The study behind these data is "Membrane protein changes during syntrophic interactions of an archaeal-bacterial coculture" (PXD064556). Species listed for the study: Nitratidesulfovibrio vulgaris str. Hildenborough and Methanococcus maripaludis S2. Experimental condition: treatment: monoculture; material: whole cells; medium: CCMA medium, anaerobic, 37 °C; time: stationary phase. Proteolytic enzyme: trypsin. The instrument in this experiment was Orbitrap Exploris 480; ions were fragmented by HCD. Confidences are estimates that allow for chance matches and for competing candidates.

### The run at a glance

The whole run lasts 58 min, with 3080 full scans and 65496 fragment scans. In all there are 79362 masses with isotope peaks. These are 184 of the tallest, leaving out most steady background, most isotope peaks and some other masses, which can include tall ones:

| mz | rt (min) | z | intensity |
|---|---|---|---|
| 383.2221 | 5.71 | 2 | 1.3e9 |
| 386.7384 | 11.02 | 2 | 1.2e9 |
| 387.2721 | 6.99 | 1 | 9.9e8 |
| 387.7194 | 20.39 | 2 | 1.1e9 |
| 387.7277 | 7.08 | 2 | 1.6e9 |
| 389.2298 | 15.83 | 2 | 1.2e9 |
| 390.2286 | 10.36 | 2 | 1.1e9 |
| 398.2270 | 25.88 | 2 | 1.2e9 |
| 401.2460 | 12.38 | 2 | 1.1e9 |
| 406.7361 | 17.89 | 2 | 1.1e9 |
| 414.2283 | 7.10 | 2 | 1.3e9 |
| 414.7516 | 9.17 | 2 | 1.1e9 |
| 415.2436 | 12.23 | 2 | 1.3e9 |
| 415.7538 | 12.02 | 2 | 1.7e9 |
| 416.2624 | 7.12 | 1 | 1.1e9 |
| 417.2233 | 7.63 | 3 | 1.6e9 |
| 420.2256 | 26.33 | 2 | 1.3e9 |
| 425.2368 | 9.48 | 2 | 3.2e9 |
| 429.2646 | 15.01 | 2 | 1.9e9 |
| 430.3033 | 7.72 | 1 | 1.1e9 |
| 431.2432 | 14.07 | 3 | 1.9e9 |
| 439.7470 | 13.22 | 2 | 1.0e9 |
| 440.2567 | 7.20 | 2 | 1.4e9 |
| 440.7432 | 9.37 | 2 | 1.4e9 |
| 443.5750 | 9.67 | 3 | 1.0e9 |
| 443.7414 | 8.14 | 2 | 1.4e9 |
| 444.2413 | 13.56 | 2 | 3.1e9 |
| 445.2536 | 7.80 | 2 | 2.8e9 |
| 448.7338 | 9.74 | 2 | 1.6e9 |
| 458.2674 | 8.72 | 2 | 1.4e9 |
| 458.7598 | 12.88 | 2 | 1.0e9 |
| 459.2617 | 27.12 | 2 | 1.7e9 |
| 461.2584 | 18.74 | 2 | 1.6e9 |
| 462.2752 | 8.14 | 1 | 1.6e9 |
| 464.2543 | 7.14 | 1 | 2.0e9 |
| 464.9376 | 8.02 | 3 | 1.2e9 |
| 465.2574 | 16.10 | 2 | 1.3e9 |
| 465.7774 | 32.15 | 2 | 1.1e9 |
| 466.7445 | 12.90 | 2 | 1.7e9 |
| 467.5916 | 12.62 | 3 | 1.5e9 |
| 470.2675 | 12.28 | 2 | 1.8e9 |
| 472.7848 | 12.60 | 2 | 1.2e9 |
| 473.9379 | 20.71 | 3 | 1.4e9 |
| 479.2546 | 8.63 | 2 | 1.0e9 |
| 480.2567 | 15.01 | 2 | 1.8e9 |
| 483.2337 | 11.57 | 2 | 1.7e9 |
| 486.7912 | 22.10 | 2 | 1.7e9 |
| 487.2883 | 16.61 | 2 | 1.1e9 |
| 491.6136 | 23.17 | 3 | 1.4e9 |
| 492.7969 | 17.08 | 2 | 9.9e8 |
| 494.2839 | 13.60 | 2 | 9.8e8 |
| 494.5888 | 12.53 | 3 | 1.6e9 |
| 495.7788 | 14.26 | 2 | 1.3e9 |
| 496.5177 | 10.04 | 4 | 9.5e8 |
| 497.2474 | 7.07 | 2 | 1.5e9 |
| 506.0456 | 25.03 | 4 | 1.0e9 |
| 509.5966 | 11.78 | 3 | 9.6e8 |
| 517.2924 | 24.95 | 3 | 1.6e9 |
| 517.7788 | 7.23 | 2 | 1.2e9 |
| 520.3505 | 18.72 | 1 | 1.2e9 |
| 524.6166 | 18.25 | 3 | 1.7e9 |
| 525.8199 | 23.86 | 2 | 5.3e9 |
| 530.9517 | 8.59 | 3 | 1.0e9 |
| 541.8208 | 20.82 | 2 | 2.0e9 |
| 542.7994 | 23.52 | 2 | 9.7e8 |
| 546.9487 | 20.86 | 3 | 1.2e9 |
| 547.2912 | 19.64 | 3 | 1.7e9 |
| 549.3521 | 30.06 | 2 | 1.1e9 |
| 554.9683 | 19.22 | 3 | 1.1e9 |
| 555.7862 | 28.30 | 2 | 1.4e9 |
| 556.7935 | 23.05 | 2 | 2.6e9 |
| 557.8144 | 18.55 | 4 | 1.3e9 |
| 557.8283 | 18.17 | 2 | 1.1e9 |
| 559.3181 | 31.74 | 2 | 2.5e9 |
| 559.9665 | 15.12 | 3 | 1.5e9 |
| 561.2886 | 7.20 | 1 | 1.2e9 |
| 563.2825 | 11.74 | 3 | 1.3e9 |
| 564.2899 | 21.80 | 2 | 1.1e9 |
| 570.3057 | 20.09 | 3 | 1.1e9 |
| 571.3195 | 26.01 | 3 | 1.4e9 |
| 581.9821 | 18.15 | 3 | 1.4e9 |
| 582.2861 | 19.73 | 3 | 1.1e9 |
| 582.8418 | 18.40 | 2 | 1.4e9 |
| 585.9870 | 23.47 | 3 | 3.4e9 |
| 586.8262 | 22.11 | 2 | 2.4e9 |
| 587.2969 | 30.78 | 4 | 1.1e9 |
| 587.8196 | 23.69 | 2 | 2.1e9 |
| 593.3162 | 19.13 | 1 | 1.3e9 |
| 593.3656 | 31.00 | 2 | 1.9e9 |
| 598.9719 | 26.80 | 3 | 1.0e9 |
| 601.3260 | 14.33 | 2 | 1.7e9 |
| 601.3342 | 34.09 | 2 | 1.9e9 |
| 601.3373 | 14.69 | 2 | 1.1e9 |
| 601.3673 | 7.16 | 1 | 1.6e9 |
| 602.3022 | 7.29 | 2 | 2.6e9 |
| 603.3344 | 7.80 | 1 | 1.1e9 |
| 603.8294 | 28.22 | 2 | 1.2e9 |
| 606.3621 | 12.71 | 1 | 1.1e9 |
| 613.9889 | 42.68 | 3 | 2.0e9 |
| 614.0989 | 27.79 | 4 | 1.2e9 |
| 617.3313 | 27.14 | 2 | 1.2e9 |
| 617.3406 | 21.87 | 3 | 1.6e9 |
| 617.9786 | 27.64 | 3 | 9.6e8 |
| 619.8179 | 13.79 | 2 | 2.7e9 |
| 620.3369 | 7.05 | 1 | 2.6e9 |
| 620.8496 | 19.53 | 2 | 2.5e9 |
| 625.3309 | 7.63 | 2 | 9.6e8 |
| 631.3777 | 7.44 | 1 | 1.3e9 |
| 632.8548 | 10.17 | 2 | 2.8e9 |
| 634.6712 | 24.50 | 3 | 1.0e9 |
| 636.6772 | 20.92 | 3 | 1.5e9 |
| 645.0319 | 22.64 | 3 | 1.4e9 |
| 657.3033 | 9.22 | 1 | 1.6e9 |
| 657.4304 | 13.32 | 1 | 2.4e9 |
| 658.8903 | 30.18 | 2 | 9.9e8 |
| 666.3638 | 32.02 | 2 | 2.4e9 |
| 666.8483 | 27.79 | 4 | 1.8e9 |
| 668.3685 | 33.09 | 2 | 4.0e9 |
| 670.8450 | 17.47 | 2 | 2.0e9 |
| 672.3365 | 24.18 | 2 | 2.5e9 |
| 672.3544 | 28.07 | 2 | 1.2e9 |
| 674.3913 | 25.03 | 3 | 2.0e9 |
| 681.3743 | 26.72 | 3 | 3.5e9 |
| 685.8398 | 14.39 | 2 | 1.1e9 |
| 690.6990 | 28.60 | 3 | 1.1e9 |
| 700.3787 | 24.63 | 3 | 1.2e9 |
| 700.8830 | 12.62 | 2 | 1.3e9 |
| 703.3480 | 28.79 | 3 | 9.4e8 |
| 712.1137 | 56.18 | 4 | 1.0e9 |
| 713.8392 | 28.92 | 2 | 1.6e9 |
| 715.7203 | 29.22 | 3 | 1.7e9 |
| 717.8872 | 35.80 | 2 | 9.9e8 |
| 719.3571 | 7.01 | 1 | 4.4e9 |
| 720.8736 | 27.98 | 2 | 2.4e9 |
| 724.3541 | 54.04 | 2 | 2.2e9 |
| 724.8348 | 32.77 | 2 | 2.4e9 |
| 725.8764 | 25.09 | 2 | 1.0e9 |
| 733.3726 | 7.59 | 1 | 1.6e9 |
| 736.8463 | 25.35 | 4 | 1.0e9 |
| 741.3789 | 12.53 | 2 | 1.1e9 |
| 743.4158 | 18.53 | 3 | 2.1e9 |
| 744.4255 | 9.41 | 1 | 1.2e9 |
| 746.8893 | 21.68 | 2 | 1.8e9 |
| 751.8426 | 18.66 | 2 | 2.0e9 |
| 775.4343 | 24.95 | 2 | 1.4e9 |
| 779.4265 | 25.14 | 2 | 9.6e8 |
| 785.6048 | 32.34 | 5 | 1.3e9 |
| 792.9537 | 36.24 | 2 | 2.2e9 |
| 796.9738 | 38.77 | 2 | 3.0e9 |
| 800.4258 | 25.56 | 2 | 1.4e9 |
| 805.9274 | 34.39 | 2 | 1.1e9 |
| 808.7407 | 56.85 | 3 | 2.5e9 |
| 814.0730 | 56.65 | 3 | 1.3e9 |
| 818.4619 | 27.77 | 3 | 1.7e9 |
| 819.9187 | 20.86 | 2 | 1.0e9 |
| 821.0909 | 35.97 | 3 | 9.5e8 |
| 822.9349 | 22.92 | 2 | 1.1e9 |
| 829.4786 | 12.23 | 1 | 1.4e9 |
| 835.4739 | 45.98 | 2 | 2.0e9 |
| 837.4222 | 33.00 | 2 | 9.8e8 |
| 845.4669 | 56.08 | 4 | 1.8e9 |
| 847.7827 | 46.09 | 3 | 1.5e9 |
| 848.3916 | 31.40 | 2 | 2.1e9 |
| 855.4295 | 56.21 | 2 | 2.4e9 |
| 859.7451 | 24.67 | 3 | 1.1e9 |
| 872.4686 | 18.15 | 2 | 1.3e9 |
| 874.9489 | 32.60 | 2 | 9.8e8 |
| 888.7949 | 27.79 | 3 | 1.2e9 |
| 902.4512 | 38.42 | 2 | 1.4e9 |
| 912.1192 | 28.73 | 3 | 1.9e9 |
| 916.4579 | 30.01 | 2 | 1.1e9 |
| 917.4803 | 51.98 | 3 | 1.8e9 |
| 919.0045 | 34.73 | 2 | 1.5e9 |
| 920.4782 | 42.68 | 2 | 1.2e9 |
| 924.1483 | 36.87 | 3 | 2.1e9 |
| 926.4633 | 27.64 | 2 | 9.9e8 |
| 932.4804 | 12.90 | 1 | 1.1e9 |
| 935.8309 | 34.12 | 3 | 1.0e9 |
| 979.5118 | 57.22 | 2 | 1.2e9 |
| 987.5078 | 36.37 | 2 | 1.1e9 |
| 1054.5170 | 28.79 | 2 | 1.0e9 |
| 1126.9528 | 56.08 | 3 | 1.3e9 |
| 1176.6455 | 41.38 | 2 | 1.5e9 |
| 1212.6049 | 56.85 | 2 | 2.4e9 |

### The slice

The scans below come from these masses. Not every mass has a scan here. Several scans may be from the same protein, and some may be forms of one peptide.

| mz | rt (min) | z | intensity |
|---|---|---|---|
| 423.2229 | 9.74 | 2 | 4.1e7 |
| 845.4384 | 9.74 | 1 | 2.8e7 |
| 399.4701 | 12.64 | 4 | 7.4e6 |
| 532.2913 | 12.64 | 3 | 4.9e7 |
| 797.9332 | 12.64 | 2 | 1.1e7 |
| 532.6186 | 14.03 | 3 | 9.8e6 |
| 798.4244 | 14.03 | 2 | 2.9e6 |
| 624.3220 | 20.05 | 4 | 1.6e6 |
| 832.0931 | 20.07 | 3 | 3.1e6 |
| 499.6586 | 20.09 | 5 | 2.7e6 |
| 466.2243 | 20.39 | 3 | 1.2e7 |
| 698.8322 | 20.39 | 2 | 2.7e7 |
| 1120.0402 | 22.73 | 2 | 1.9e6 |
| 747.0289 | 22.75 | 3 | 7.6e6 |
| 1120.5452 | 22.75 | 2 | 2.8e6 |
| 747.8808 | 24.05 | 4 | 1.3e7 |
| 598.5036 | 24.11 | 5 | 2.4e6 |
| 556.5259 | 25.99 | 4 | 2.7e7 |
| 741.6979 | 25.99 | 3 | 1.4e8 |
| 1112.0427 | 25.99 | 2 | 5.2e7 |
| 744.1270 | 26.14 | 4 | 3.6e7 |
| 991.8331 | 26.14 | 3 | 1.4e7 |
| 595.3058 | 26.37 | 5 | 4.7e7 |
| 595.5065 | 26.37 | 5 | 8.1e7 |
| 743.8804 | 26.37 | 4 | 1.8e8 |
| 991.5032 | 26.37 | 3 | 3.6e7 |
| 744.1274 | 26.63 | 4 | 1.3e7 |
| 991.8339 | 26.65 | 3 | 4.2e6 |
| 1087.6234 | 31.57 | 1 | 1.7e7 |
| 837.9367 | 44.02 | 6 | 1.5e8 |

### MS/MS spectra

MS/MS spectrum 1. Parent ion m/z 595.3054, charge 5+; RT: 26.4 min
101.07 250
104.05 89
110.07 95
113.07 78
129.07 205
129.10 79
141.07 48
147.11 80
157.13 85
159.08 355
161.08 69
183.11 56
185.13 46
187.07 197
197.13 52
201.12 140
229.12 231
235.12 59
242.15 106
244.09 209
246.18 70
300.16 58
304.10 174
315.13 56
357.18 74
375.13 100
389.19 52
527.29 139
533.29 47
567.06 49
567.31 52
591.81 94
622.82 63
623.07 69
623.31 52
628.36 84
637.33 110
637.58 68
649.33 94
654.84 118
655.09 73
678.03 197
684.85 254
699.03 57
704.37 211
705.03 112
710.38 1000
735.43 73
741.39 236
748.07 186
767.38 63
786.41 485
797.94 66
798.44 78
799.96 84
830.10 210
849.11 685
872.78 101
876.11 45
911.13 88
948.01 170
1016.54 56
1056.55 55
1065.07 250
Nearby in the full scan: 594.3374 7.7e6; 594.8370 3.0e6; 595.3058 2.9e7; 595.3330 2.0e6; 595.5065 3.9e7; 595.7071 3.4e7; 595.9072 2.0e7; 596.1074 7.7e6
Sequences that fit:
  GALDAGMDIPHGDKIIADEERLNGTHVK - 99%
Protein: Large ribosomal subunit protein uL18 (rpl18, Q6LXD4)
Ion assignments:
101.07 → a2
104.05 → immonium M
110.07 → immonium H
129.07 → b2
129.10 → y1-18
141.07 → internal GT-18
147.11 → y1
157.13 → internal AL-28
159.08 → internal GT
185.13 → internal AL
187.07 → internal DA
201.12 → internal LD-28
229.12 → internal LD
235.12 → internal PH
242.15 → b3
244.09 → internal DAG
246.18 → y2
300.16 → internal ALD
304.10 → internal GMD
357.18 → b4
375.13 → internal DAGM
527.29 → y9^2
591.81 → y10^2
649.33 → y11^2
678.03 → y18^3
684.85 → y12^2
710.38 → y19^3
741.39 → y13^2
748.07 → y20^3
786.41 → y21^3
797.94 → y14^2
798.44 → y14^2 M+1
830.10 → y22^3
849.11 → y23^3
872.78 → y24^3
911.13 → y25^3
948.01 → y17^2
1016.54 → y18^2
1056.55 → y19-17^2
1065.07 → y19^2

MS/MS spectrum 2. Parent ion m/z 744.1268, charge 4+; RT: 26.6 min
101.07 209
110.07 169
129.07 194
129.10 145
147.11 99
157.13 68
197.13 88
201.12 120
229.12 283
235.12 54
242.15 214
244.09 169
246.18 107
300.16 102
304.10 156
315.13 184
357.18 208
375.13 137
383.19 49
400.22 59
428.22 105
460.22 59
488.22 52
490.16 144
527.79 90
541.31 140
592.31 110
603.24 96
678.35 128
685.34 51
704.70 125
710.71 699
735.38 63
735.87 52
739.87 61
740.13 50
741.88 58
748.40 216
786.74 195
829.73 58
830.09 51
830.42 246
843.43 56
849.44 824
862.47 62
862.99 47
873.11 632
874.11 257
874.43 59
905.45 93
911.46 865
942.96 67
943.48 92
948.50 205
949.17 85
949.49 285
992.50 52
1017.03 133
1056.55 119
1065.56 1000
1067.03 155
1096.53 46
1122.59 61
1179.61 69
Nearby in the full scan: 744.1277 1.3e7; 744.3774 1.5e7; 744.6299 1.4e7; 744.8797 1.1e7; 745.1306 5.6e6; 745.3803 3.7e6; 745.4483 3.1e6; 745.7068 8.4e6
Against scan 1, this peptide measures about 0.99 Da heavier. The peaks in common include that scan's b2, b3, b4, y1 and y2. Shifted by that mass, divided by the ion's charge: scan 1's y9^2 to 527.79, y10^2 to 592.31, y12^2 to 685.34, y13^2 to 741.88, y17^2 to 948.50.
Sequences that fit:
  GALDAGMDIPHGDKIIADEERLN[Deamidated]GTHVK - 95%
Protein: Large ribosomal subunit protein uL18 (rpl18, Q6LXD4)
Ion assignments:
101.07 → a2
110.07 → immonium H
129.07 → b2
129.10 → y1-18
147.11 → y1
201.12 → internal LD-28
229.12 → internal LD
235.12 → internal PH
242.15 → b3
244.09 → internal DAG
246.18 → y2
300.16 → internal ALD
304.10 → internal GMD
357.18 → b4
375.13 → internal DAGM
400.22 → a5
428.22 → b5
460.22 → b14^3
527.79 → y9^2
541.31 → y5
592.31 → y10^2
678.35 → y18^3
685.34 → y12^2
710.71 → y19^3
739.87 → parent-17^4
740.13 → parent-17^4 M+1
741.88 → y13^2
748.40 → y20^3
786.74 → y21^3
830.42 → y22^3
849.44 → y23^3
862.47 → y15^2
873.11 → y24^3
911.46 → y25^3
948.50 → y17^2
1017.03 → y18^2
1056.55 → y19-18^2
1065.56 → y19^2
1179.61 → y21^2

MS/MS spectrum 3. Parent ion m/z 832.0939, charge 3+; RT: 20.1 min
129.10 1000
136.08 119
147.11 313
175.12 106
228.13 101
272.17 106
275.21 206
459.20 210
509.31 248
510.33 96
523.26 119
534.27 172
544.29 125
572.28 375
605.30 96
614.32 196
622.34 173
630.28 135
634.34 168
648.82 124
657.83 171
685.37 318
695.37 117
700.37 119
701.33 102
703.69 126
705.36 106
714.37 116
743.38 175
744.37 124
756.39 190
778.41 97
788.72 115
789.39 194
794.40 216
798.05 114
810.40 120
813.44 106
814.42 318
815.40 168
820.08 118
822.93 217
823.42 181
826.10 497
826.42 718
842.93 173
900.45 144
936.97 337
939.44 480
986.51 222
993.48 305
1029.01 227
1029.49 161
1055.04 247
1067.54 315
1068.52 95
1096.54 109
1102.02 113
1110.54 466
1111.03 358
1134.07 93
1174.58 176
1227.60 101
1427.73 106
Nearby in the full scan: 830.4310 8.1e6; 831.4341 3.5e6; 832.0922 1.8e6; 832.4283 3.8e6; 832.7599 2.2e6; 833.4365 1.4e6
Sequences that fit:
  LNGTHVKNYAESLKEDADAYKK - 99%
Protein: Large ribosomal subunit protein uL18 (rpl18, Q6LXD4)
Ion assignments:
129.10 → y1-18
136.08 → immonium Y
147.11 → y1
228.13 → b2
275.21 → y2
509.31 → y4
523.26 → b5
534.27 → y9^2
605.30 → b6-17
614.32 → b11^2
622.34 → b6
634.34 → y11^2
648.82 → b12-18^2
657.83 → b12^2
695.37 → y6
705.36 → b13-18^2
714.37 → b13^2
778.41 → b14^2
794.40 → y21^3
810.40 → y7
826.10 → parent-18^3
826.42 → parent-17^3
842.93 → b15^2
900.45 → b16^2
936.97 → y16^2
939.44 → y8
986.51 → y17^2
993.48 → b18^2
1029.01 → b19^2
1055.04 → y18^2
1067.54 → y9
1096.54 → y19-18^2
1102.02 → b20-17^2
1110.54 → b20^2
1134.07 → y20^2
1174.58 → b21^2
1227.60 → b11
1427.73 → b13

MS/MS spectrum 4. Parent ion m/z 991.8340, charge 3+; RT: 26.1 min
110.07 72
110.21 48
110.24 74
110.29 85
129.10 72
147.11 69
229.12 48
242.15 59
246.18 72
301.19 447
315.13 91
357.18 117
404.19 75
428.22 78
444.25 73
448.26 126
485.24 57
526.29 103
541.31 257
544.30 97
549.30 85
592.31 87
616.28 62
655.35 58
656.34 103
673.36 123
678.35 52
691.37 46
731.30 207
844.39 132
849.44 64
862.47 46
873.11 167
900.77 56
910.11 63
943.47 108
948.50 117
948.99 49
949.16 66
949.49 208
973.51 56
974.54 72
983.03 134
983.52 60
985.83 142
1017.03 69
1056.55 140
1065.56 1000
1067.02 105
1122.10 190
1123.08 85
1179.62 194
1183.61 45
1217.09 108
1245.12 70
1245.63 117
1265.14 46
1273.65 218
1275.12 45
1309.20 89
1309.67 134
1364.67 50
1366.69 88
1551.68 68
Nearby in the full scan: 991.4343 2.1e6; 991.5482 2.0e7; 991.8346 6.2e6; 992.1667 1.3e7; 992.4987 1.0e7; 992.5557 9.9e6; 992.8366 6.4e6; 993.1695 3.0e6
The same neutral mass as scan 2, at another charge. Shared peaks include scan 2's y2, y5, y10^2, y15^2, y17^2, y18^2, y19^2 and y21^2.
Sequences that fit:
  GALDAGMDIPHGDKIIADEERLN[Deamidated]GTHVK - 98%
Protein: Large ribosomal subunit protein uL18 (rpl18, Q6LXD4)
Ion assignments:
110.07 → immonium H
129.10 → y1-18
147.11 → y1
229.12 → internal LD
242.15 → b3
246.18 → y2
357.18 → b4
428.22 → b5
485.24 → b6
541.31 → y5
592.31 → y10^2
616.28 → b7
656.34 → y6
731.30 → b8
844.39 → b9
862.47 → y15^2
948.50 → y17^2
985.83 → parent-18^3
1017.03 → y18^2
1056.55 → y19-18^2
1065.56 → y19^2
1122.10 → y20^2
1179.62 → y21^2
1183.61 → y10
1217.09 → b23^2
1245.12 → y22^2
1245.63 → y22^2 M+1
1265.14 → y23-17^2
1273.65 → y23^2
1364.67 → b26^2
1366.69 → y25^2

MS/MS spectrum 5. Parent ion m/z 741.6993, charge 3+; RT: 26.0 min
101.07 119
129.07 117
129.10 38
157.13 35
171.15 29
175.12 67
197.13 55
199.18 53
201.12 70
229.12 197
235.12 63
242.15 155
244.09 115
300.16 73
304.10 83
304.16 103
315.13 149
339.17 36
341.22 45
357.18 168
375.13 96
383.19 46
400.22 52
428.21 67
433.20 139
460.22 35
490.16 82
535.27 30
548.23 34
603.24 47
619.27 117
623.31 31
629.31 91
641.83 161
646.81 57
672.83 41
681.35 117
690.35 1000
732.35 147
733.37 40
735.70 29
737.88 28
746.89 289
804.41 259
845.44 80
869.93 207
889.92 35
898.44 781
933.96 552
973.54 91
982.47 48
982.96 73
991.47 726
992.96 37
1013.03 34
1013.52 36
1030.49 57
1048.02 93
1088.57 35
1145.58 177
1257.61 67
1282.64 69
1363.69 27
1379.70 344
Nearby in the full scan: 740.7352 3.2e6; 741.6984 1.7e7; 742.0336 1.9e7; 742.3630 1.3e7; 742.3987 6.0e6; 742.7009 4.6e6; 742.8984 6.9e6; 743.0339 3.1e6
Relative to scan 1, the neutral mass is about 749.41 Da lighter. The peaks in common include scan 1's b2, b3 and b4. Moved by the same mass, divided by the ion's charge: that scan's y18^2 to 641.83 (y11^2 here), y19^2 to 690.35 (y12^2 here).
Sequences that fit:
  GALDAGMDIPHGDKIIADEER - 99%
Protein: Large ribosomal subunit protein uL18 (rpl18, Q6LXD4)
Ion assignments:
101.07 → a2
129.07 → b2
175.12 → y1
201.12 → internal LD-28
229.12 → internal LD
235.12 → internal PH
242.15 → b3
244.09 → internal DAG
300.16 → internal ALD
304.10 → internal GMD
304.16 → y2
339.17 → b4-18
357.18 → b4
375.13 → internal DAGM
400.22 → a5
428.21 → b5
433.20 → y3
535.27 → internal PHGDK
548.23 → y4
619.27 → y5
641.83 → y11^2
681.35 → y12-18^2
690.35 → y12^2
732.35 → y6
746.89 → y13^2
804.41 → y14^2
845.44 → y7
869.93 → y15^2
889.92 → y16-17^2
898.44 → y16^2
933.96 → y17^2
973.54 → y8
982.47 → y18-18^2
982.96 → y18-17^2
991.47 → y18^2
1048.02 → y19^2
1145.58 → y10
1282.64 → y11
1379.70 → y12

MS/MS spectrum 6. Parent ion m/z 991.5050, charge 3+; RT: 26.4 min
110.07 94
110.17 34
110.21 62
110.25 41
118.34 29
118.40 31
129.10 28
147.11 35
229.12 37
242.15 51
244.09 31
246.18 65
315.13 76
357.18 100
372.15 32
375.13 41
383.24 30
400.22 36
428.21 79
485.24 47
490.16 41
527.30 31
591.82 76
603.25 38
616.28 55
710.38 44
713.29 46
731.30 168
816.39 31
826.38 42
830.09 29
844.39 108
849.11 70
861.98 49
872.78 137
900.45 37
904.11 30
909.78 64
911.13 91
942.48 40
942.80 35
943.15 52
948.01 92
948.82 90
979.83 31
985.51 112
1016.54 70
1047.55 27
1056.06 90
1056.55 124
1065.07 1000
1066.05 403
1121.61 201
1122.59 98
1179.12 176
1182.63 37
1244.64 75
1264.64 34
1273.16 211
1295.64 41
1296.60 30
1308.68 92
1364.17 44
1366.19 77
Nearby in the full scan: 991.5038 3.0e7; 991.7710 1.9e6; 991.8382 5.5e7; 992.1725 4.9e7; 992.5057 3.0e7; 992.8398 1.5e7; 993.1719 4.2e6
Same neutral mass as scan 1, at another charge and at about the same time. The peaks in common include scan 1's y1, y2, y9^2, y10^2, y17^2, y18^2, y19^2 and y25^3.
Sequences that fit:
  GALDAGMDIPHGDKIIADEERLNGTHVK - 99%
Protein: Large ribosomal subunit protein uL18 (rpl18, Q6LXD4)
Ion assignments:
110.07 → immonium H
129.10 → y1-18
147.11 → y1
229.12 → internal LD
242.15 → b3
244.09 → internal DAG
246.18 → y2
357.18 → b4
375.13 → internal DAGM
383.24 → y3
400.22 → a5
428.21 → b5
485.24 → b6
527.30 → y9^2
591.82 → y10^2
616.28 → b7
713.29 → b8-18
731.30 → b8
816.39 → a9
826.38 → b9-18
844.39 → b9
861.98 → y15^2
911.13 → y25^3
948.01 → y17^2
948.82 → y26^3
985.51 → parent-18^3
1016.54 → y18^2
1056.06 → y19-18^2
1056.55 → y19-17^2
1065.07 → y19^2
1121.61 → y20^2
1179.12 → y21^2
1182.63 → y10
1244.64 → y22^2
1264.64 → y23-17^2
1273.16 → y23^2
1295.64 → b25^2
1308.68 → y24^2
1364.17 → b26^2
1366.19 → y25^2

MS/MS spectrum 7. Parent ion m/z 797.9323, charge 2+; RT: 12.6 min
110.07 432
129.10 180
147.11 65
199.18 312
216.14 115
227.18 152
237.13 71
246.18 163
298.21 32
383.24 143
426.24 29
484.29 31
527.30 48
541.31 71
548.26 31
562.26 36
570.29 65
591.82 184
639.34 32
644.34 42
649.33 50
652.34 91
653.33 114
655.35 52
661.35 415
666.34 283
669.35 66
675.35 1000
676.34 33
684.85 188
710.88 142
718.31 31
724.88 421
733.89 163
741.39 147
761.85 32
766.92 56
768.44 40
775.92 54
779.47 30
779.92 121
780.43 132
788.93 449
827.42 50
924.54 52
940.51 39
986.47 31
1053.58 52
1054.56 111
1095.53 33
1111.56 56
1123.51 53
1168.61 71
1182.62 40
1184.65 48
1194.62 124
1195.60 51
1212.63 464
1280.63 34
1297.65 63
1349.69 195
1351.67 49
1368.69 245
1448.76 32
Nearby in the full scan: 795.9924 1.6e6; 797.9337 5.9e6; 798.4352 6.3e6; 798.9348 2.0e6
Compared with scan 1, the neutral mass is about 1377.64 Da lighter. The peaks in common include that scan's y1, y2, y10^2, y11^2, y12^2 and y13^2.
Sequences that fit:
  IIADEERLNGTHVK - 99%
Protein: Large ribosomal subunit protein uL18 (rpl18, Q6LXD4)
Ion assignments:
110.07 → immonium H
129.10 → y1-18
147.11 → y1
199.18 → a2
227.18 → b2
237.13 → internal HV
246.18 → y2
298.21 → b3
383.24 → y3
484.29 → y4
541.31 → y5
591.82 → y10^2
649.33 → y11^2
655.35 → y6
666.34 → b12-18^2
675.35 → b12^2
676.34 → y12-17^2
684.85 → y12^2
724.88 → b13^2
741.39 → y13^2
768.44 → y7
788.93 → parent-18^2
827.42 → b7
924.54 → y8
940.51 → b8
1053.58 → y9
1054.56 → b9
1182.62 → y10
1194.62 → b11-18
1195.60 → b11-17
1212.63 → b11
1280.63 → y11-17
1297.65 → y11
1349.69 → b12
1351.67 → y12-17
1368.69 → y12
1448.76 → b13

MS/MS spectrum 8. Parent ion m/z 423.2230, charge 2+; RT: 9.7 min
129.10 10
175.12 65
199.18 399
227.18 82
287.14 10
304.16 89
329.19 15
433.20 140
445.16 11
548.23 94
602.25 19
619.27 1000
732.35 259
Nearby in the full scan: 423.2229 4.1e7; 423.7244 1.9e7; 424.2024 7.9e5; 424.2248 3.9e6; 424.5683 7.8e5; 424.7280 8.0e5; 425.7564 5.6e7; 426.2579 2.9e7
Against scan 7, the neutral mass is about 749.42 Da lighter. Shared peaks include that scan's b2. Moved by the same mass: scan 7's y8 to 175.12 (y1 here), y9 to 304.16 (y2 here), y10 to 433.20 (y3 here), y11 to 548.23 (y4 here), y12 to 619.27 (y5 here).
Sequences that fit:
  IIADEER - 99%
Protein: Large ribosomal subunit protein uL18 (rpl18, Q6LXD4)
Ion assignments:
175.12 → y1
199.18 → a2
227.18 → b2
287.14 → y2-17
304.16 → y2
433.20 → y3
445.16 → internal ADEE
548.23 → y4
602.25 → y5-17
619.27 → y5
732.35 → y6

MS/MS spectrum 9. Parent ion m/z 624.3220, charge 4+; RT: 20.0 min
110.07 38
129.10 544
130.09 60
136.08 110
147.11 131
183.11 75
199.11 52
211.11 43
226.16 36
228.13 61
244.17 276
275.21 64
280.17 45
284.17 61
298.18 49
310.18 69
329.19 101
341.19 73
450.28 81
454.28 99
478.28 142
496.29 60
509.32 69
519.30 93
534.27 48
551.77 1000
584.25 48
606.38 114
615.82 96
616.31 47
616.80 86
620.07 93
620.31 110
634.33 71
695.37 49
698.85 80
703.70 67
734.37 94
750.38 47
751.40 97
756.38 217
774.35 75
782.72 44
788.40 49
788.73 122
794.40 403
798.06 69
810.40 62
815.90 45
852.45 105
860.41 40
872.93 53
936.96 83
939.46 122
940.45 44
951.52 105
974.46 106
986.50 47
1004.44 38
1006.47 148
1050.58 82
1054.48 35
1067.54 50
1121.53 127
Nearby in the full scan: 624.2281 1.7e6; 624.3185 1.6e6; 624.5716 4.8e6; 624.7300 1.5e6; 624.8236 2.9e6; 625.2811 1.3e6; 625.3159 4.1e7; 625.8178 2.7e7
The same neutral mass as scan 3, at another charge and at about the same time. The peaks in common include that scan's y2, y6, y7, y9, y9^2, y11^2, y16^2 and y21^3.
Sequences that fit:
  LNGTHVKNYAESLKEDADAYKK - 99%
Protein: Large ribosomal subunit protein uL18 (rpl18, Q6LXD4)
Ion assignments:
110.07 → immonium H
129.10 → y1-18
130.09 → y1-17
136.08 → immonium Y
147.11 → y1
211.11 → b2-17
228.13 → b2
275.21 → y2
534.27 → y9^2
620.07 → parent-17^4
620.31 → parent-17^4 M+1
634.33 → y11^2
695.37 → y6
698.85 → y12^2
703.70 → y18^3
734.37 → y13^2
756.38 → y20^3
794.40 → y21^3
810.40 → y7
815.90 → y14^2
872.93 → y15^2
936.96 → y16^2
1067.54 → y9
Probably mixed in: KFNTEAWEPK/2 at m/z 625.31, with y2 244.17, y7 860.41, y8 974.46, b8 1006.47, y9 1121.53

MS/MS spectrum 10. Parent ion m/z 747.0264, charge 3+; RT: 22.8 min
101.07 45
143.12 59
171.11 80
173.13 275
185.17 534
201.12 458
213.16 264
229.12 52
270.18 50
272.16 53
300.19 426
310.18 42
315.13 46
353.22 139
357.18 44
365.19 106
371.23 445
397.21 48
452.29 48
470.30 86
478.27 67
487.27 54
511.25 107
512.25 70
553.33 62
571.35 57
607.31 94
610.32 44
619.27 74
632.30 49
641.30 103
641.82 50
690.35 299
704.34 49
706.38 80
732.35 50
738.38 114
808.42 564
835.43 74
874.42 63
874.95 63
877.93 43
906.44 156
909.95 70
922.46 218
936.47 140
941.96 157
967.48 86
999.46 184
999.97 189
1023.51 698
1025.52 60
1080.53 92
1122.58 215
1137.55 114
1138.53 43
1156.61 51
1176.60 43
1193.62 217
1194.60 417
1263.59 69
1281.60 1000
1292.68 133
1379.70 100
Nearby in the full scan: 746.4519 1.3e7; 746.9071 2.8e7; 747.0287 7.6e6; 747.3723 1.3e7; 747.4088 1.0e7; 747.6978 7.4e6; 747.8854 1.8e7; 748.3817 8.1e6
Relative to scan 5, this peptide measures about 15.98 Da heavier. Recurring here: scan 5's b4, y5, y6, y11^2, y12 and y12^2. Shifted by that mass, divided by the ion's charge: that scan's y15^2 to 877.93, y16^2 to 906.44, y17^2 to 941.96, y18^2 to 999.46.
Sequences that fit:
  GALDAGM[Oxidation]DIPHGDKIIADEER - 90%
Protein: Large ribosomal subunit protein uL18 (rpl18, Q6LXD4)
Ion assignments:
101.07 → a2
357.18 → b4
487.27 → y8^2
619.27 → y5
641.82 → y11^2
690.35 → y12^2
704.34 → y19^3
732.35 → y6
738.38 → y13-17^2
877.93 → y15^2
906.44 → y16^2
909.95 → y17-64^2
941.96 → y17^2
999.46 → y18^2
1379.70 → y12
Probably mixed in: SIVAVTNPTVNSYK/2 at m/z 746.91, with b2 201.12, b3 300.19, y2 310.18, b4 371.23, y3 397.21, b5 470.30, y4 511.25, b6 571.35, y5 610.32, y7 808.42, y8 922.46, y9 1023.51, y10 1122.58, y11 1193.62

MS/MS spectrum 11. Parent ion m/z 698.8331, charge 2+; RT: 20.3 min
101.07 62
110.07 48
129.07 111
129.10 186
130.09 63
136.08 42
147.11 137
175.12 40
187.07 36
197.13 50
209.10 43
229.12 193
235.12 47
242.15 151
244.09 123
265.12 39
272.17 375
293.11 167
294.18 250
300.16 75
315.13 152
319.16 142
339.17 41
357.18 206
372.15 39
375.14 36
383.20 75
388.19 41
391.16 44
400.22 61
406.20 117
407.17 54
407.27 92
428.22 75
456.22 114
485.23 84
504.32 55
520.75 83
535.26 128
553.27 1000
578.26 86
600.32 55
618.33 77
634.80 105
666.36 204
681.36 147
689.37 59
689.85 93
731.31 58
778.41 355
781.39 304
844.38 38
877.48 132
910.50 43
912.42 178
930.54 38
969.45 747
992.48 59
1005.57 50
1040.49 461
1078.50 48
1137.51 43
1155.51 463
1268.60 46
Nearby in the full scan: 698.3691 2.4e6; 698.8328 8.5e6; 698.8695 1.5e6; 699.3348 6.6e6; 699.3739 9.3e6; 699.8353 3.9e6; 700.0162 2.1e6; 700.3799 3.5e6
Relative to scan 5, the neutral mass is about 826.42 Da lighter. Shared peaks include that scan's b2, b3, b4 and b5. Shifted by that mass, divided by the ion's charge: that scan's y8 to 147.11 (y1 here), y10 to 319.16 (y3 here), y11 to 456.22 (y4 here), y12 to 553.27 (y5 here), y17^2 to 520.75 (y10^2 here).
Sequences that fit:
  GALDAGMDIPHGDK - 99%
Protein: Large ribosomal subunit protein uL18 (rpl18, Q6LXD4)
Ion assignments:
101.07 → a2
110.07 → immonium H
129.07 → b2
129.10 → y1-18
130.09 → y1-17
147.11 → y1
187.07 → internal DA
229.12 → internal LD
235.12 → internal PH
242.15 → b3
244.09 → internal DAG
300.16 → internal ALD
319.16 → y3
339.17 → b4-18
357.18 → b4
375.14 → internal DAGM
400.22 → a5
407.17 → internal PHGD
428.22 → b5
456.22 → y4
485.23 → b6
520.75 → y10^2
535.26 → y5-18
553.27 → y5
578.26 → y11^2
634.80 → y12^2
666.36 → y6
731.31 → b8
781.39 → y7
844.38 → b9
912.42 → y8
969.45 → y9
1040.49 → y10
1078.50 → b11
1137.51 → y11-18
1155.51 → y11
1268.60 → y12

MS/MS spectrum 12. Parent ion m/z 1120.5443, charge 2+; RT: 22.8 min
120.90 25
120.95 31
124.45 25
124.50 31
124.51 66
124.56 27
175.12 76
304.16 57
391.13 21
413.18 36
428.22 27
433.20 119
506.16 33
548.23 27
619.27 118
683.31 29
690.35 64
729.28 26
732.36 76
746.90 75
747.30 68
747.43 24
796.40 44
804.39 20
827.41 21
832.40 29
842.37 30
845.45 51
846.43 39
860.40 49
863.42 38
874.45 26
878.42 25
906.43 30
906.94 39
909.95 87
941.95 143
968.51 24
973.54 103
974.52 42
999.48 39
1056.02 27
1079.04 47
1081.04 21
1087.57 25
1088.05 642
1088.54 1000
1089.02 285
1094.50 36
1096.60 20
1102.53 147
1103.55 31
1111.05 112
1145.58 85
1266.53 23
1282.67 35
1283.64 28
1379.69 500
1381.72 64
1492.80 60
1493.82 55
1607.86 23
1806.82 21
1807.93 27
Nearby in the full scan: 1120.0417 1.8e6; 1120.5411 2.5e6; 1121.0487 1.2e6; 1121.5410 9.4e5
Sequences that fit:
  GALDAGM[Oxidation]DIPHGDKIIADEER via the M+1 peak - 99%
Protein: Large ribosomal subunit protein uL18 (rpl18, Q6LXD4)
Ion assignments:
175.12 → y1
304.16 → y2
391.13 → internal DAGM[Oxidation]
428.22 → b5
433.20 → y3
548.23 → y4
619.27 → y5
683.31 → b8-64
690.35 → y12^2
729.28 → b8-18
732.36 → y6
746.90 → y13^2
747.30 → b8
827.41 → y7-18
832.40 → a9
842.37 → b9-18
845.45 → y7
846.43 → b17^2
860.40 → b9
906.43 → y16^2
906.94 → y16^2 M+1
909.95 → y17-64^2
941.95 → y17^2
973.54 → y8
999.48 → y18^2
1056.02 → y19^2
1088.05 → parent-64^2
1088.54 → y9
1094.50 → b11
1111.05 → parent-18^2
1145.58 → y10
1266.53 → b13
1282.67 → y11
1379.69 → y12
1492.80 → y13

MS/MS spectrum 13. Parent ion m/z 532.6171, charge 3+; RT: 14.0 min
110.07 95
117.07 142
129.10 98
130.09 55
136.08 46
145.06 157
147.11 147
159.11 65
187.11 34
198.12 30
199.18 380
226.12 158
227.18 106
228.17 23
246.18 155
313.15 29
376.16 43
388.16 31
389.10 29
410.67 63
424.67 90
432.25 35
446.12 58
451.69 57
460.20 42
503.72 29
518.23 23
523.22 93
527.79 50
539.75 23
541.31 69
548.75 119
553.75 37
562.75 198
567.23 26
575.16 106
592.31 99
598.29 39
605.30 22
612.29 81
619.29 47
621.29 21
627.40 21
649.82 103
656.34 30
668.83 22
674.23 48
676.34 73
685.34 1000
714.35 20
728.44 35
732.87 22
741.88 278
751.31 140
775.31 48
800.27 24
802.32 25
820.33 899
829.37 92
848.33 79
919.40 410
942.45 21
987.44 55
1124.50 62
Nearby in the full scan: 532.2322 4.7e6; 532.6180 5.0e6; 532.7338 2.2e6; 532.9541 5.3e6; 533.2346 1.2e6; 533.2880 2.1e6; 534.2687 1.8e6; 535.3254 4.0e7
Against scan 7, the neutral mass is about 0.98 Da heavier. Recurring here: scan 7's b2, y1, y2 and y5. Shifted by that mass, divided by the ion's charge: that scan's y6 to 656.34, y10^2 to 592.31, y11^2 to 649.82, y12^2 to 685.34, y13^2 to 741.88.
Sequences that fit:
  IIADEERLN[Deamidated]GTHVK - 98%
Protein: Large ribosomal subunit protein uL18 (rpl18, Q6LXD4)
Ion assignments:
110.07 → immonium H
129.10 → y1-18
130.09 → y1-17
147.11 → y1
199.18 → a2
227.18 → b2
228.17 → y2-18
246.18 → y2
527.79 → y9^2
541.31 → y5
592.31 → y10^2
649.82 → y11^2
656.34 → y6
676.34 → y12-18^2
685.34 → y12^2
732.87 → y13-18^2
741.88 → y13^2

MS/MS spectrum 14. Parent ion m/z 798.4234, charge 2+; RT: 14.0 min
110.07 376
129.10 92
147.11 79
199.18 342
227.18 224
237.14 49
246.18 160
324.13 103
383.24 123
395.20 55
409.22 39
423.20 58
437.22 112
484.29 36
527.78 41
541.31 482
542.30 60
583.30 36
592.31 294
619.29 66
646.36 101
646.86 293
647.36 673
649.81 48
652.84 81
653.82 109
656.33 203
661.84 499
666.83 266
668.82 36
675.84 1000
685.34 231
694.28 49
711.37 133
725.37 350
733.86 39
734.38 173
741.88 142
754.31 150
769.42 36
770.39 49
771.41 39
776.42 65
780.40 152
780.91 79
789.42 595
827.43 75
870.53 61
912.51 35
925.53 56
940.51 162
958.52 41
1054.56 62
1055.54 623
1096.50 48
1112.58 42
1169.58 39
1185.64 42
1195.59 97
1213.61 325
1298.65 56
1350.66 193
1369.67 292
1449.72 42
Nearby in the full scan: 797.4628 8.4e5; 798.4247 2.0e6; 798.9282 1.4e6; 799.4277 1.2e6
Same neutral mass as scan 13, in a different charge state and at about the same time. The peaks in common include that scan's y2, y5, y6, y9^2, y10^2, y11^2, y12^2 and y13^2.
Sequences that fit:
  IIADEERLN[Deamidated]GTHVK - 99%
Protein: Large ribosomal subunit protein uL18 (rpl18, Q6LXD4)
Ion assignments:
110.07 → immonium H
129.10 → y1-18
147.11 → y1
199.18 → a2
227.18 → b2
237.14 → internal HV
246.18 → y2
383.24 → y3
395.20 → internal GTHV
484.29 → y4
527.78 → y9^2
541.31 → y5
583.30 → y10-18^2
592.31 → y10^2
649.81 → y11^2
656.33 → y6
666.83 → b12-18^2
675.84 → b12^2
685.34 → y12^2
725.37 → b13^2
741.88 → y13^2
769.42 → y7
789.42 → parent-18^2
827.43 → b7
912.51 → a8
925.53 → y8
940.51 → b8
1054.56 → y9
1055.54 → b9
1195.59 → b11-18
1213.61 → b11
1298.65 → y11
1350.66 → b12
1369.67 → y12
1449.72 → b13

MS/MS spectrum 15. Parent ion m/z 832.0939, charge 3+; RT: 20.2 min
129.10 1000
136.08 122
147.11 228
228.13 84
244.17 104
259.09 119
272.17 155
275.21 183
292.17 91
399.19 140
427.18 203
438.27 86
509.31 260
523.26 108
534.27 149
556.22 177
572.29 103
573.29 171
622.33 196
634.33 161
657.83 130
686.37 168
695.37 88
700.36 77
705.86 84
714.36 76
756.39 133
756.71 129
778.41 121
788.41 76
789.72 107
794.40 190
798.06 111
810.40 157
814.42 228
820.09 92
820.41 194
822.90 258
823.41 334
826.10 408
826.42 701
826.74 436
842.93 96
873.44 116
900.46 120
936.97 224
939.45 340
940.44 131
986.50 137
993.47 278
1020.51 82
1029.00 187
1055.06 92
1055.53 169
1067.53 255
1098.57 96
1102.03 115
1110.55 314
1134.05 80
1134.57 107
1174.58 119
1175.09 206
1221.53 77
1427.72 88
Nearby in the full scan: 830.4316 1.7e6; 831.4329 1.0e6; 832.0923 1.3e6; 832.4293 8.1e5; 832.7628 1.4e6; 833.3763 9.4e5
The same precursor as scan 3 and at about the same time. Shared peaks include scan 3's y7, y8, y9, y9^2, y11^2, y16^2, y17^2 and y21^3.
Sequences that fit:
  LNGTHVKNYAESLKEDADAYKK - 99%
Protein: Large ribosomal subunit protein uL18 (rpl18, Q6LXD4)
Ion assignments:
129.10 → y1-18
136.08 → immonium Y
147.11 → y1
228.13 → b2
275.21 → y2
292.17 → internal YK
438.27 → y3
509.31 → y4
523.26 → b5
534.27 → y9^2
622.33 → b6
634.33 → y11^2
657.83 → b12^2
695.37 → y6
705.86 → b13-17^2
714.36 → b13^2
778.41 → b14^2
794.40 → y21^3
810.40 → y7
826.42 → parent-17^3
842.93 → b15^2
900.46 → b16^2
936.97 → y16^2
939.45 → y8
986.50 → y17^2
993.47 → b18^2
1029.00 → b19^2
1067.53 → y9
1098.57 → b10
1102.03 → b20-17^2
1110.55 → b20^2
1174.58 → b21^2
1175.09 → b21^2 M+1
1427.72 → b13

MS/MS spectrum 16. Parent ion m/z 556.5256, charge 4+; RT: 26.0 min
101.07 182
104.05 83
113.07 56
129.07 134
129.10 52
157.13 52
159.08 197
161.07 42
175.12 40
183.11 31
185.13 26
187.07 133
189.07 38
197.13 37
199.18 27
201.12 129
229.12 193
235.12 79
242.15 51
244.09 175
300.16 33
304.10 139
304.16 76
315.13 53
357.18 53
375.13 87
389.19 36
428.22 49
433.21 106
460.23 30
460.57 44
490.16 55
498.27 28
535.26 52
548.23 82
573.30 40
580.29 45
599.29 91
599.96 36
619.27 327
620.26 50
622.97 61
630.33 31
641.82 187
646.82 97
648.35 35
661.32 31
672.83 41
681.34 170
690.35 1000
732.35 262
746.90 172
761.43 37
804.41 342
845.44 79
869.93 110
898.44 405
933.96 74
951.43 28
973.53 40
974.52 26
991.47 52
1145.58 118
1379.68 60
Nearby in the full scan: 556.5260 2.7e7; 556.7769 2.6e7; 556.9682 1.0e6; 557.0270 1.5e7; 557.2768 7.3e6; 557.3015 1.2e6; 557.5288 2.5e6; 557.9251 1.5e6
The same neutral mass as scan 5, in a different charge state and at about the same time. Shared peaks include scan 5's y11^2, y12^2, y13^2, y14^2, y15^2, y16^2, y17^2 and y18^2.
Sequences that fit:
  GALDAGMDIPHGDKIIADEER - 99%
Protein: Large ribosomal subunit protein uL18 (rpl18, Q6LXD4)
Ion assignments:
101.07 → a2
104.05 → immonium M
129.07 → b2
157.13 → internal AL-28
159.08 → internal DA-28
161.07 → internal GM-28
175.12 → y1
185.13 → internal AL
187.07 → internal DA
189.07 → internal GM
201.12 → internal LD-28
229.12 → internal LD
235.12 → internal PH
242.15 → b3
244.09 → internal DAG
300.16 → internal ALD
304.10 → internal GMD
304.16 → y2
357.18 → b4
375.13 → internal DAGM
428.22 → b5
433.21 → y3
460.23 → b14^3
460.57 → y12^3
498.27 → y13^3
535.26 → internal PHGDK
548.23 → y4
573.30 → y10^2
580.29 → y15^3
599.29 → y16^3
619.27 → y5
641.82 → y11^2
648.35 → internal PHGDKI
661.32 → y18^3
681.34 → y12-18^2
690.35 → y12^2
732.35 → y6
746.90 → y13^2
804.41 → y14^2
845.44 → y7
869.93 → y15^2
898.44 → y16^2
933.96 → y17^2
973.53 → y8
991.47 → y18^2
1145.58 → y10

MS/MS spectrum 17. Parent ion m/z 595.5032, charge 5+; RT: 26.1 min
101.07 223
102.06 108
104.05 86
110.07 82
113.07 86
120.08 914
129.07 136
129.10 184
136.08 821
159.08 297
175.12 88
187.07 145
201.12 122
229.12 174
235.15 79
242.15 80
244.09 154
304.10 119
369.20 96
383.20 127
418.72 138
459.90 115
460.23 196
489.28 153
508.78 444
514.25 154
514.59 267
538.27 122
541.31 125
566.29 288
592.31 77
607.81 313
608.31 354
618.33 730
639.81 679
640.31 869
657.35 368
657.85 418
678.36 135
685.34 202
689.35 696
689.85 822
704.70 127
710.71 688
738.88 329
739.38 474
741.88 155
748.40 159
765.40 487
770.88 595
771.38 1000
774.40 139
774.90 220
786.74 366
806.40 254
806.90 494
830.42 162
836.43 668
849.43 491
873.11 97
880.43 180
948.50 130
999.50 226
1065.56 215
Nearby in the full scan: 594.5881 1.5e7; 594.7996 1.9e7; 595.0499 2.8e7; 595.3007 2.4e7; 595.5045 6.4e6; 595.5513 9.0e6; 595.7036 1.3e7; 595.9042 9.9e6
The same neutral mass as scan 4, at another charge and at about the same time. Recurring here: scan 4's b3, y5, y10^2, y17^2 and y19^2.
Sequences that fit:
  GALDAGMDIPHGDKIIADEERLN[Deamidated]GTHVK - 90%
Protein: Large ribosomal subunit protein uL18 (rpl18, Q6LXD4)
Ion assignments:
101.07 → a2
102.06 → immonium E
104.05 → immonium M
110.07 → immonium H
129.07 → b2
129.10 → y1-18
242.15 → b3
541.31 → y5
592.31 → y10^2
678.36 → y18^3
685.34 → y12^2
710.71 → y19^3
741.88 → y13^2
748.40 → y20^3
786.74 → y21^3
830.42 → y22^3
849.43 → y23^3
873.11 → y24^3
948.50 → y17^2
1065.56 → y19^2

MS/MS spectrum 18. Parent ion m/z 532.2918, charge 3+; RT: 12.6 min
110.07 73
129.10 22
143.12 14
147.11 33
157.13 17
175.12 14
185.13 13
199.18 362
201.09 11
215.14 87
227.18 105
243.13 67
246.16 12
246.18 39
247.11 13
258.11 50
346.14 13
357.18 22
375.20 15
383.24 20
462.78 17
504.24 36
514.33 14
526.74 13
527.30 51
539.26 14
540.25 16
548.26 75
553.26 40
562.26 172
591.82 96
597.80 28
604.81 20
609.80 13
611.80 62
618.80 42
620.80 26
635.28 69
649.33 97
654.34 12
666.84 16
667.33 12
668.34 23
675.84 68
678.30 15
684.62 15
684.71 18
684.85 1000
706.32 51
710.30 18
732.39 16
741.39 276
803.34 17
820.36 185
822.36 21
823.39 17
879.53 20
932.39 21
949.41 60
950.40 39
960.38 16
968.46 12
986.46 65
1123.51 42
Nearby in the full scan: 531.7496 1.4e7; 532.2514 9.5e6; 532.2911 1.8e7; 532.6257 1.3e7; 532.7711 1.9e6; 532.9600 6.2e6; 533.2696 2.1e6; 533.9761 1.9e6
Same neutral mass as scan 7, at another charge and at about the same time. Recurring here: scan 7's b2, y1, y2, y3, y10^2, y11^2, y12^2 and y13^2.
Sequences that fit:
  IIADEERLNGTHVK - 99%
Protein: Large ribosomal subunit protein uL18 (rpl18, Q6LXD4)
Ion assignments:
110.07 → immonium H
129.10 → y1-18
147.11 → y1
157.13 → internal IA-28
185.13 → internal IA
199.18 → a2
227.18 → b2
246.18 → y2
383.24 → y3
462.78 → y8^2
527.30 → y9^2
591.82 → y10^2
649.33 → y11^2
675.84 → y12-18^2
684.85 → y12^2
732.39 → y13-18^2
741.39 → y13^2
Probably mixed in: IENAMEEAR/2 at m/z 531.75, with y1 175.12, b2 243.13, y2 246.16, b3 357.18, y3 375.20, y4 504.24, y5 635.28, y6 706.32, y7 820.36, y8 949.41

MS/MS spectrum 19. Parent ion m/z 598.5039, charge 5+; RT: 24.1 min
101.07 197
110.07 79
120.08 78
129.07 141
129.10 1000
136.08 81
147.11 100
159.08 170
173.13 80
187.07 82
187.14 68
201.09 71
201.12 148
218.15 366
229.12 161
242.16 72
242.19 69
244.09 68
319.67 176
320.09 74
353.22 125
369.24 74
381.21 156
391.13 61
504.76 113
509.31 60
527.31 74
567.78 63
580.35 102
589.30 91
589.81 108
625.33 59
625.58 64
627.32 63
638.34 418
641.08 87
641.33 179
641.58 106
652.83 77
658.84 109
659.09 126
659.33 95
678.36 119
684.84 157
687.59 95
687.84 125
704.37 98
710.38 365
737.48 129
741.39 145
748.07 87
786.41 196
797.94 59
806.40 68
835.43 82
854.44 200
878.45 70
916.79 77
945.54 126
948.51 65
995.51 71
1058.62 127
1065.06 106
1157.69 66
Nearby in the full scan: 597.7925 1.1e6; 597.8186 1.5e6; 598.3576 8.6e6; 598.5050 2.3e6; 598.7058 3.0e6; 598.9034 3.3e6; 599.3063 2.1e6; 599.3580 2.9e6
Compared with scan 1, the neutral mass is about 15.99 Da heavier. The peaks in common include that scan's y1, y12^2, y13^2, y14^2, y19^2, y19^3, y20^3 and y21^3. Shifted by that mass, divided by the ion's charge: scan 1's y22^3 to 835.43, y23^3 to 854.44.
Sequences that fit:
  GALDAGM[Oxidation]DIPHGDKIIADEERLNGTHVK - 90%
Protein: Large ribosomal subunit protein uL18 (rpl18, Q6LXD4)
Ion assignments:
101.07 → a2
110.07 → immonium H
129.07 → b2
129.10 → y1-18
147.11 → y1
244.09 → internal DAG
319.67 → y6-17^2
320.09 → internal GM[Oxidation]D
391.13 → internal DAGM[Oxidation]
638.34 → y6-17
684.84 → y12^2
710.38 → y19^3
741.39 → y13^2
748.07 → y20^3
786.41 → y21^3
797.94 → y14^2
835.43 → y22^3
854.44 → y23^3
1065.06 → y19^2

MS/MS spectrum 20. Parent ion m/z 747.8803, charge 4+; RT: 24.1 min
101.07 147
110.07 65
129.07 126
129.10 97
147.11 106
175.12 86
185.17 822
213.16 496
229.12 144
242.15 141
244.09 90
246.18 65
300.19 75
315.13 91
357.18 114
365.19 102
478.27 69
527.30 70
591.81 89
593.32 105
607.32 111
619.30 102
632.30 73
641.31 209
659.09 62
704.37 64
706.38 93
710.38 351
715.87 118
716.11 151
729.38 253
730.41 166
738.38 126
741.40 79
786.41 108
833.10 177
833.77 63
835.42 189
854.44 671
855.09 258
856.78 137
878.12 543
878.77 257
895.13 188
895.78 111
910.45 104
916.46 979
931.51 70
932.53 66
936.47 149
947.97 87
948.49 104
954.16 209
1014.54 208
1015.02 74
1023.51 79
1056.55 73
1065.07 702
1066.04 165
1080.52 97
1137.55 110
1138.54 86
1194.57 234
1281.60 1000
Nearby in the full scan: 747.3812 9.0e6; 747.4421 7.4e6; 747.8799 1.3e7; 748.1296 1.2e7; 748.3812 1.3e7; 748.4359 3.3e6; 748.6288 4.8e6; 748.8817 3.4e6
Same neutral mass as scan 19, in a different charge state and at about the same time. Recurring here: scan 19's b2, y1, y13^2, y19^2, y19^3, y21^3, y22^3 and y23^3.
Sequences that fit:
  GALDAGM[Oxidation]DIPHGDKIIADEERLNGTHVK - 90%
Protein: Large ribosomal subunit protein uL18 (rpl18, Q6LXD4)
Ion assignments:
101.07 → a2
110.07 → immonium H
129.07 → b2
129.10 → y1-18
147.11 → y1
242.15 → b3
244.09 → internal DAG
246.18 → y2
357.18 → b4
527.30 → y9^2
591.81 → y10^2
710.38 → y19^3
715.87 → y26^4
716.11 → y26^4 M+1
741.40 → y13^2
786.41 → y21^3
835.42 → y22^3
854.44 → y23^3
878.12 → y24^3
916.46 → y25^3
954.16 → y26^3
1056.55 → y19-17^2
1065.07 → y19^2
Probably mixed in: IVSGGGSTEVELSMK/2 at m/z 747.38, with b2 213.16, b3 300.19, y3 365.19, y4 478.27, y5 607.32, y6 706.38, y8 936.47, y9 1023.51, y10 1080.52, y11 1137.55, y12 1194.57, y13 1281.60

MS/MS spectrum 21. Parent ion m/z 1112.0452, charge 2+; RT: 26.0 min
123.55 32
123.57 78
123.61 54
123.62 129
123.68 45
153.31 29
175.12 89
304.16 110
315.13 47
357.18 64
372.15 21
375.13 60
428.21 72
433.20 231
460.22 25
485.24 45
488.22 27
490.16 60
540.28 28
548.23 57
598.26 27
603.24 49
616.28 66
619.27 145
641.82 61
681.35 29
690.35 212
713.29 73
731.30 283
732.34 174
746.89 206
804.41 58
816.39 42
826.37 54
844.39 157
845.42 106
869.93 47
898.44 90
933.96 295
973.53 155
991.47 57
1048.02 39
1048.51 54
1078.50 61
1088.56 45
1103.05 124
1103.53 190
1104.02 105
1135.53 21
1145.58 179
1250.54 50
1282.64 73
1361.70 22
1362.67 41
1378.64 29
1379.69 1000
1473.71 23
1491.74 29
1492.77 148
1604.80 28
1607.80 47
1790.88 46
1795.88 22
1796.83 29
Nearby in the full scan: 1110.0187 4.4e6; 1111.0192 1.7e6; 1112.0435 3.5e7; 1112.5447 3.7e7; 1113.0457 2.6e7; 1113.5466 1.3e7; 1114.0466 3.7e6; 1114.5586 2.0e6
Same neutral mass as scan 5, in a different charge state and at about the same time. Shared peaks include scan 5's y12^2, y13^2, y14^2, y15^2, y16^2, y17^2, y18^2 and y19^2.
Sequences that fit:
  GALDAGMDIPHGDKIIADEER - 99%
Protein: Large ribosomal subunit protein uL18 (rpl18, Q6LXD4)
Ion assignments:
175.12 → y1
304.16 → y2
357.18 → b4
375.13 → internal DAGM
428.21 → b5
433.20 → y3
485.24 → b6
548.23 → y4
598.26 → b7-18
616.28 → b7
619.27 → y5
641.82 → y11^2
681.35 → y12-18^2
690.35 → y12^2
713.29 → b8-18
731.30 → b8
746.89 → y13^2
804.41 → y14^2
816.39 → a9
826.37 → b9-18
844.39 → b9
869.93 → y15^2
898.44 → y16^2
933.96 → y17^2
973.53 → y8
991.47 → y18^2
1048.02 → y19^2
1048.51 → y19^2 M+1
1078.50 → b11
1088.56 → y9
1103.05 → parent-18^2
1103.53 → parent-17^2
1135.53 → b12
1145.58 → y10
1250.54 → b13
1282.64 → y11
1362.67 → y12-17
1378.64 → b14
1379.69 → y12
1473.71 → b15-18
1491.74 → b15
1492.77 → y13
1604.80 → b16
1607.80 → y14
1790.88 → b18
1795.88 → y16

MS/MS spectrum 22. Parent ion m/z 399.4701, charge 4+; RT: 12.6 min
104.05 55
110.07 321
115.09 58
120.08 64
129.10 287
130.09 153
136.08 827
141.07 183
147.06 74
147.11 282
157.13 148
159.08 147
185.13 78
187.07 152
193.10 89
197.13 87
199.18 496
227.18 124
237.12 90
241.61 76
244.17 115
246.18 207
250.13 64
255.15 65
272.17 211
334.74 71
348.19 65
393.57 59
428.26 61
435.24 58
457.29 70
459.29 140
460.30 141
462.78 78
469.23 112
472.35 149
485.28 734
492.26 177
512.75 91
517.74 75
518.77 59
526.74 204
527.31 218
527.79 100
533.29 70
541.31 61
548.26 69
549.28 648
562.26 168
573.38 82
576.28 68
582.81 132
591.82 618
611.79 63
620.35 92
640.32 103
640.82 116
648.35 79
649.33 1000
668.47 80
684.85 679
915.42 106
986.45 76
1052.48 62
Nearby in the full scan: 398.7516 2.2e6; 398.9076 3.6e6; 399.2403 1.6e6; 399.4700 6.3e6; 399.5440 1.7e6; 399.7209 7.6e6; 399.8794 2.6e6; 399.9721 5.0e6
Same neutral mass as scan 7, at another charge and at about the same time. Shared peaks include that scan's b2, y1, y2, y5, y10^2, y11^2 and y12^2.
Sequences that fit:
  IIADEERLNGTHVK - 99%
Protein: Large ribosomal subunit protein uL18 (rpl18, Q6LXD4)
Ion assignments:
110.07 → immonium H
129.10 → y1-18
130.09 → y1-17
147.11 → y1
199.18 → a2
227.18 → b2
246.18 → y2
462.78 → y8^2
541.31 → y5
582.81 → y10-18^2
591.82 → y10^2
640.32 → y11-18^2
640.82 → y11-17^2
649.33 → y11^2
684.85 → y12^2

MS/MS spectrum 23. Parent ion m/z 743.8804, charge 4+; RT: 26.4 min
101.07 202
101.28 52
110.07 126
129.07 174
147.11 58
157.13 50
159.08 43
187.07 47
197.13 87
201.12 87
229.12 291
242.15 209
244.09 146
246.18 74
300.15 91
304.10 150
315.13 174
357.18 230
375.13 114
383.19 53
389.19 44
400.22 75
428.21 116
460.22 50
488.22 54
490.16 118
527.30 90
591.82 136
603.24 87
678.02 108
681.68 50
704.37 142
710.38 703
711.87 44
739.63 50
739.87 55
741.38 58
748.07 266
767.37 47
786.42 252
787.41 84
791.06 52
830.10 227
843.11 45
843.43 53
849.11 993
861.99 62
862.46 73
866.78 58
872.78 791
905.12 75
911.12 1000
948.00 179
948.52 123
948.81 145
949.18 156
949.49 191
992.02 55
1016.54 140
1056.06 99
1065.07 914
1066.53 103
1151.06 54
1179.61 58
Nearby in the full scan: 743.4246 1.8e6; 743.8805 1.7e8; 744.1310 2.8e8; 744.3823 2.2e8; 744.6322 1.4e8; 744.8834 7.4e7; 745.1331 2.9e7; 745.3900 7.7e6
Same neutral mass as scan 6, in a different charge state and at about the same time. Recurring here: scan 6's y9^2, y10^2, y15^2, y17^2, y18^2, y19^2, y25^3 and y26^3.
Sequences that fit:
  GALDAGMDIPHGDKIIADEERLNGTHVK - 99%
Protein: Large ribosomal subunit protein uL18 (rpl18, Q6LXD4)
Ion assignments:
101.07 → a2
110.07 → immonium H
129.07 → b2
147.11 → y1
159.08 → internal GT
187.07 → internal DA
201.12 → internal LD-28
229.12 → internal LD
242.15 → b3
244.09 → internal DAG
246.18 → y2
300.15 → internal ALD
304.10 → internal GMD
357.18 → b4
375.13 → internal DAGM
400.22 → a5
428.21 → b5
460.22 → b14^3
527.30 → y9^2
591.82 → y10^2
678.02 → y18^3
710.38 → y19^3
711.87 → y26^4
739.63 → parent-17^4
739.87 → parent-17^4 M+1
741.38 → y13^2
748.07 → y20^3
786.42 → y21^3
830.10 → y22^3
849.11 → y23^3
861.99 → y15^2
872.78 → y24^3
911.12 → y25^3
948.00 → y17^2
948.81 → y26^3
1016.54 → y18^2
1056.06 → y19-18^2
1065.07 → y19^2
1151.06 → b22-17^2

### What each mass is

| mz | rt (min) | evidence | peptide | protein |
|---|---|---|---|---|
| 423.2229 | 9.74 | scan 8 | IIADEER | rpl18 |
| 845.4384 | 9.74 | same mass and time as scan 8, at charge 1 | IIADEER | rpl18 |
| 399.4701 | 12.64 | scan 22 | IIADEERLNGTHVK | rpl18 |
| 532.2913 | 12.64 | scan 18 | IIADEERLNGTHVK | rpl18 |
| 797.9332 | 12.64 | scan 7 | IIADEERLNGTHVK | rpl18 |
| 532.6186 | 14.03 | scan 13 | IIADEERLN[Deamidated]GTHVK | rpl18 |
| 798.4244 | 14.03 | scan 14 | IIADEERLN[Deamidated]GTHVK | rpl18 |
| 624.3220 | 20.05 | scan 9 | LNGTHVKNYAESLKEDADAYKK | rpl18 |
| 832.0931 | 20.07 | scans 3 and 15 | LNGTHVKNYAESLKEDADAYKK | rpl18 |
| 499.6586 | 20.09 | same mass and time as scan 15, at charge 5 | LNGTHVKNYAESLKEDADAYKK | rpl18 |
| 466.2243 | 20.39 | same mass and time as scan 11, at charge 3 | GALDAGMDIPHGDK | rpl18 |
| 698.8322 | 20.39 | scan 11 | GALDAGMDIPHGDK | rpl18 |
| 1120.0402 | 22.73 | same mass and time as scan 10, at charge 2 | GALDAGM[Oxidation]DIPHGDKIIADEER | rpl18 |
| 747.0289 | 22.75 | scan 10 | GALDAGM[Oxidation]DIPHGDKIIADEER | rpl18 |
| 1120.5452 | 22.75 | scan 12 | GALDAGM[Oxidation]DIPHGDKIIADEER via the M+1 peak | rpl18 |
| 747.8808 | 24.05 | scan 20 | GALDAGM[Oxidation]DIPHGDKIIADEERLNGTHVK | rpl18 |
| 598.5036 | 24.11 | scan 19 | GALDAGM[Oxidation]DIPHGDKIIADEERLNGTHVK | rpl18 |
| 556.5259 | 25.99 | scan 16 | GALDAGMDIPHGDKIIADEER | rpl18 |
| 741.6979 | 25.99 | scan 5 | GALDAGMDIPHGDKIIADEER | rpl18 |
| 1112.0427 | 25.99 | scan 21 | GALDAGMDIPHGDKIIADEER | rpl18 |
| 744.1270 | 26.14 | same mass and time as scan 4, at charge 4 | GALDAGMDIPHGDKIIADEERLN[Deamidated]GTHVK | rpl18 |
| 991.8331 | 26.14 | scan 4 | GALDAGMDIPHGDKIIADEERLN[Deamidated]GTHVK | rpl18 |
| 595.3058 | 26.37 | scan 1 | GALDAGMDIPHGDKIIADEERLNGTHVK | rpl18 |
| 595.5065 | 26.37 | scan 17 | GALDAGMDIPHGDKIIADEERLN[Deamidated]GTHVK | rpl18 |
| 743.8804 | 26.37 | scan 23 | GALDAGMDIPHGDKIIADEERLNGTHVK | rpl18 |
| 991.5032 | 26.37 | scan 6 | GALDAGMDIPHGDKIIADEERLNGTHVK | rpl18 |
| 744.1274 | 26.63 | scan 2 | GALDAGMDIPHGDKIIADEERLN[Deamidated]GTHVK | rpl18 |
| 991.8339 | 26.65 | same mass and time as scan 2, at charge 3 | GALDAGMDIPHGDKIIADEERLN[Deamidated]GTHVK | rpl18 |
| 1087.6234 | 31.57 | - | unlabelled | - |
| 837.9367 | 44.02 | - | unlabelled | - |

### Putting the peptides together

- Scans 1, 2, 3, 4, 5, 6, 7, 8, 9, 10, 11, 12, 13, 14, 15, 16, 17, 18, 19, 20, 21, 22 and 23: 6 peptides of Large ribosomal subunit protein uL18 (rpl18, Q6LXD4). These scans cover residues 122-164 of its 193 residues.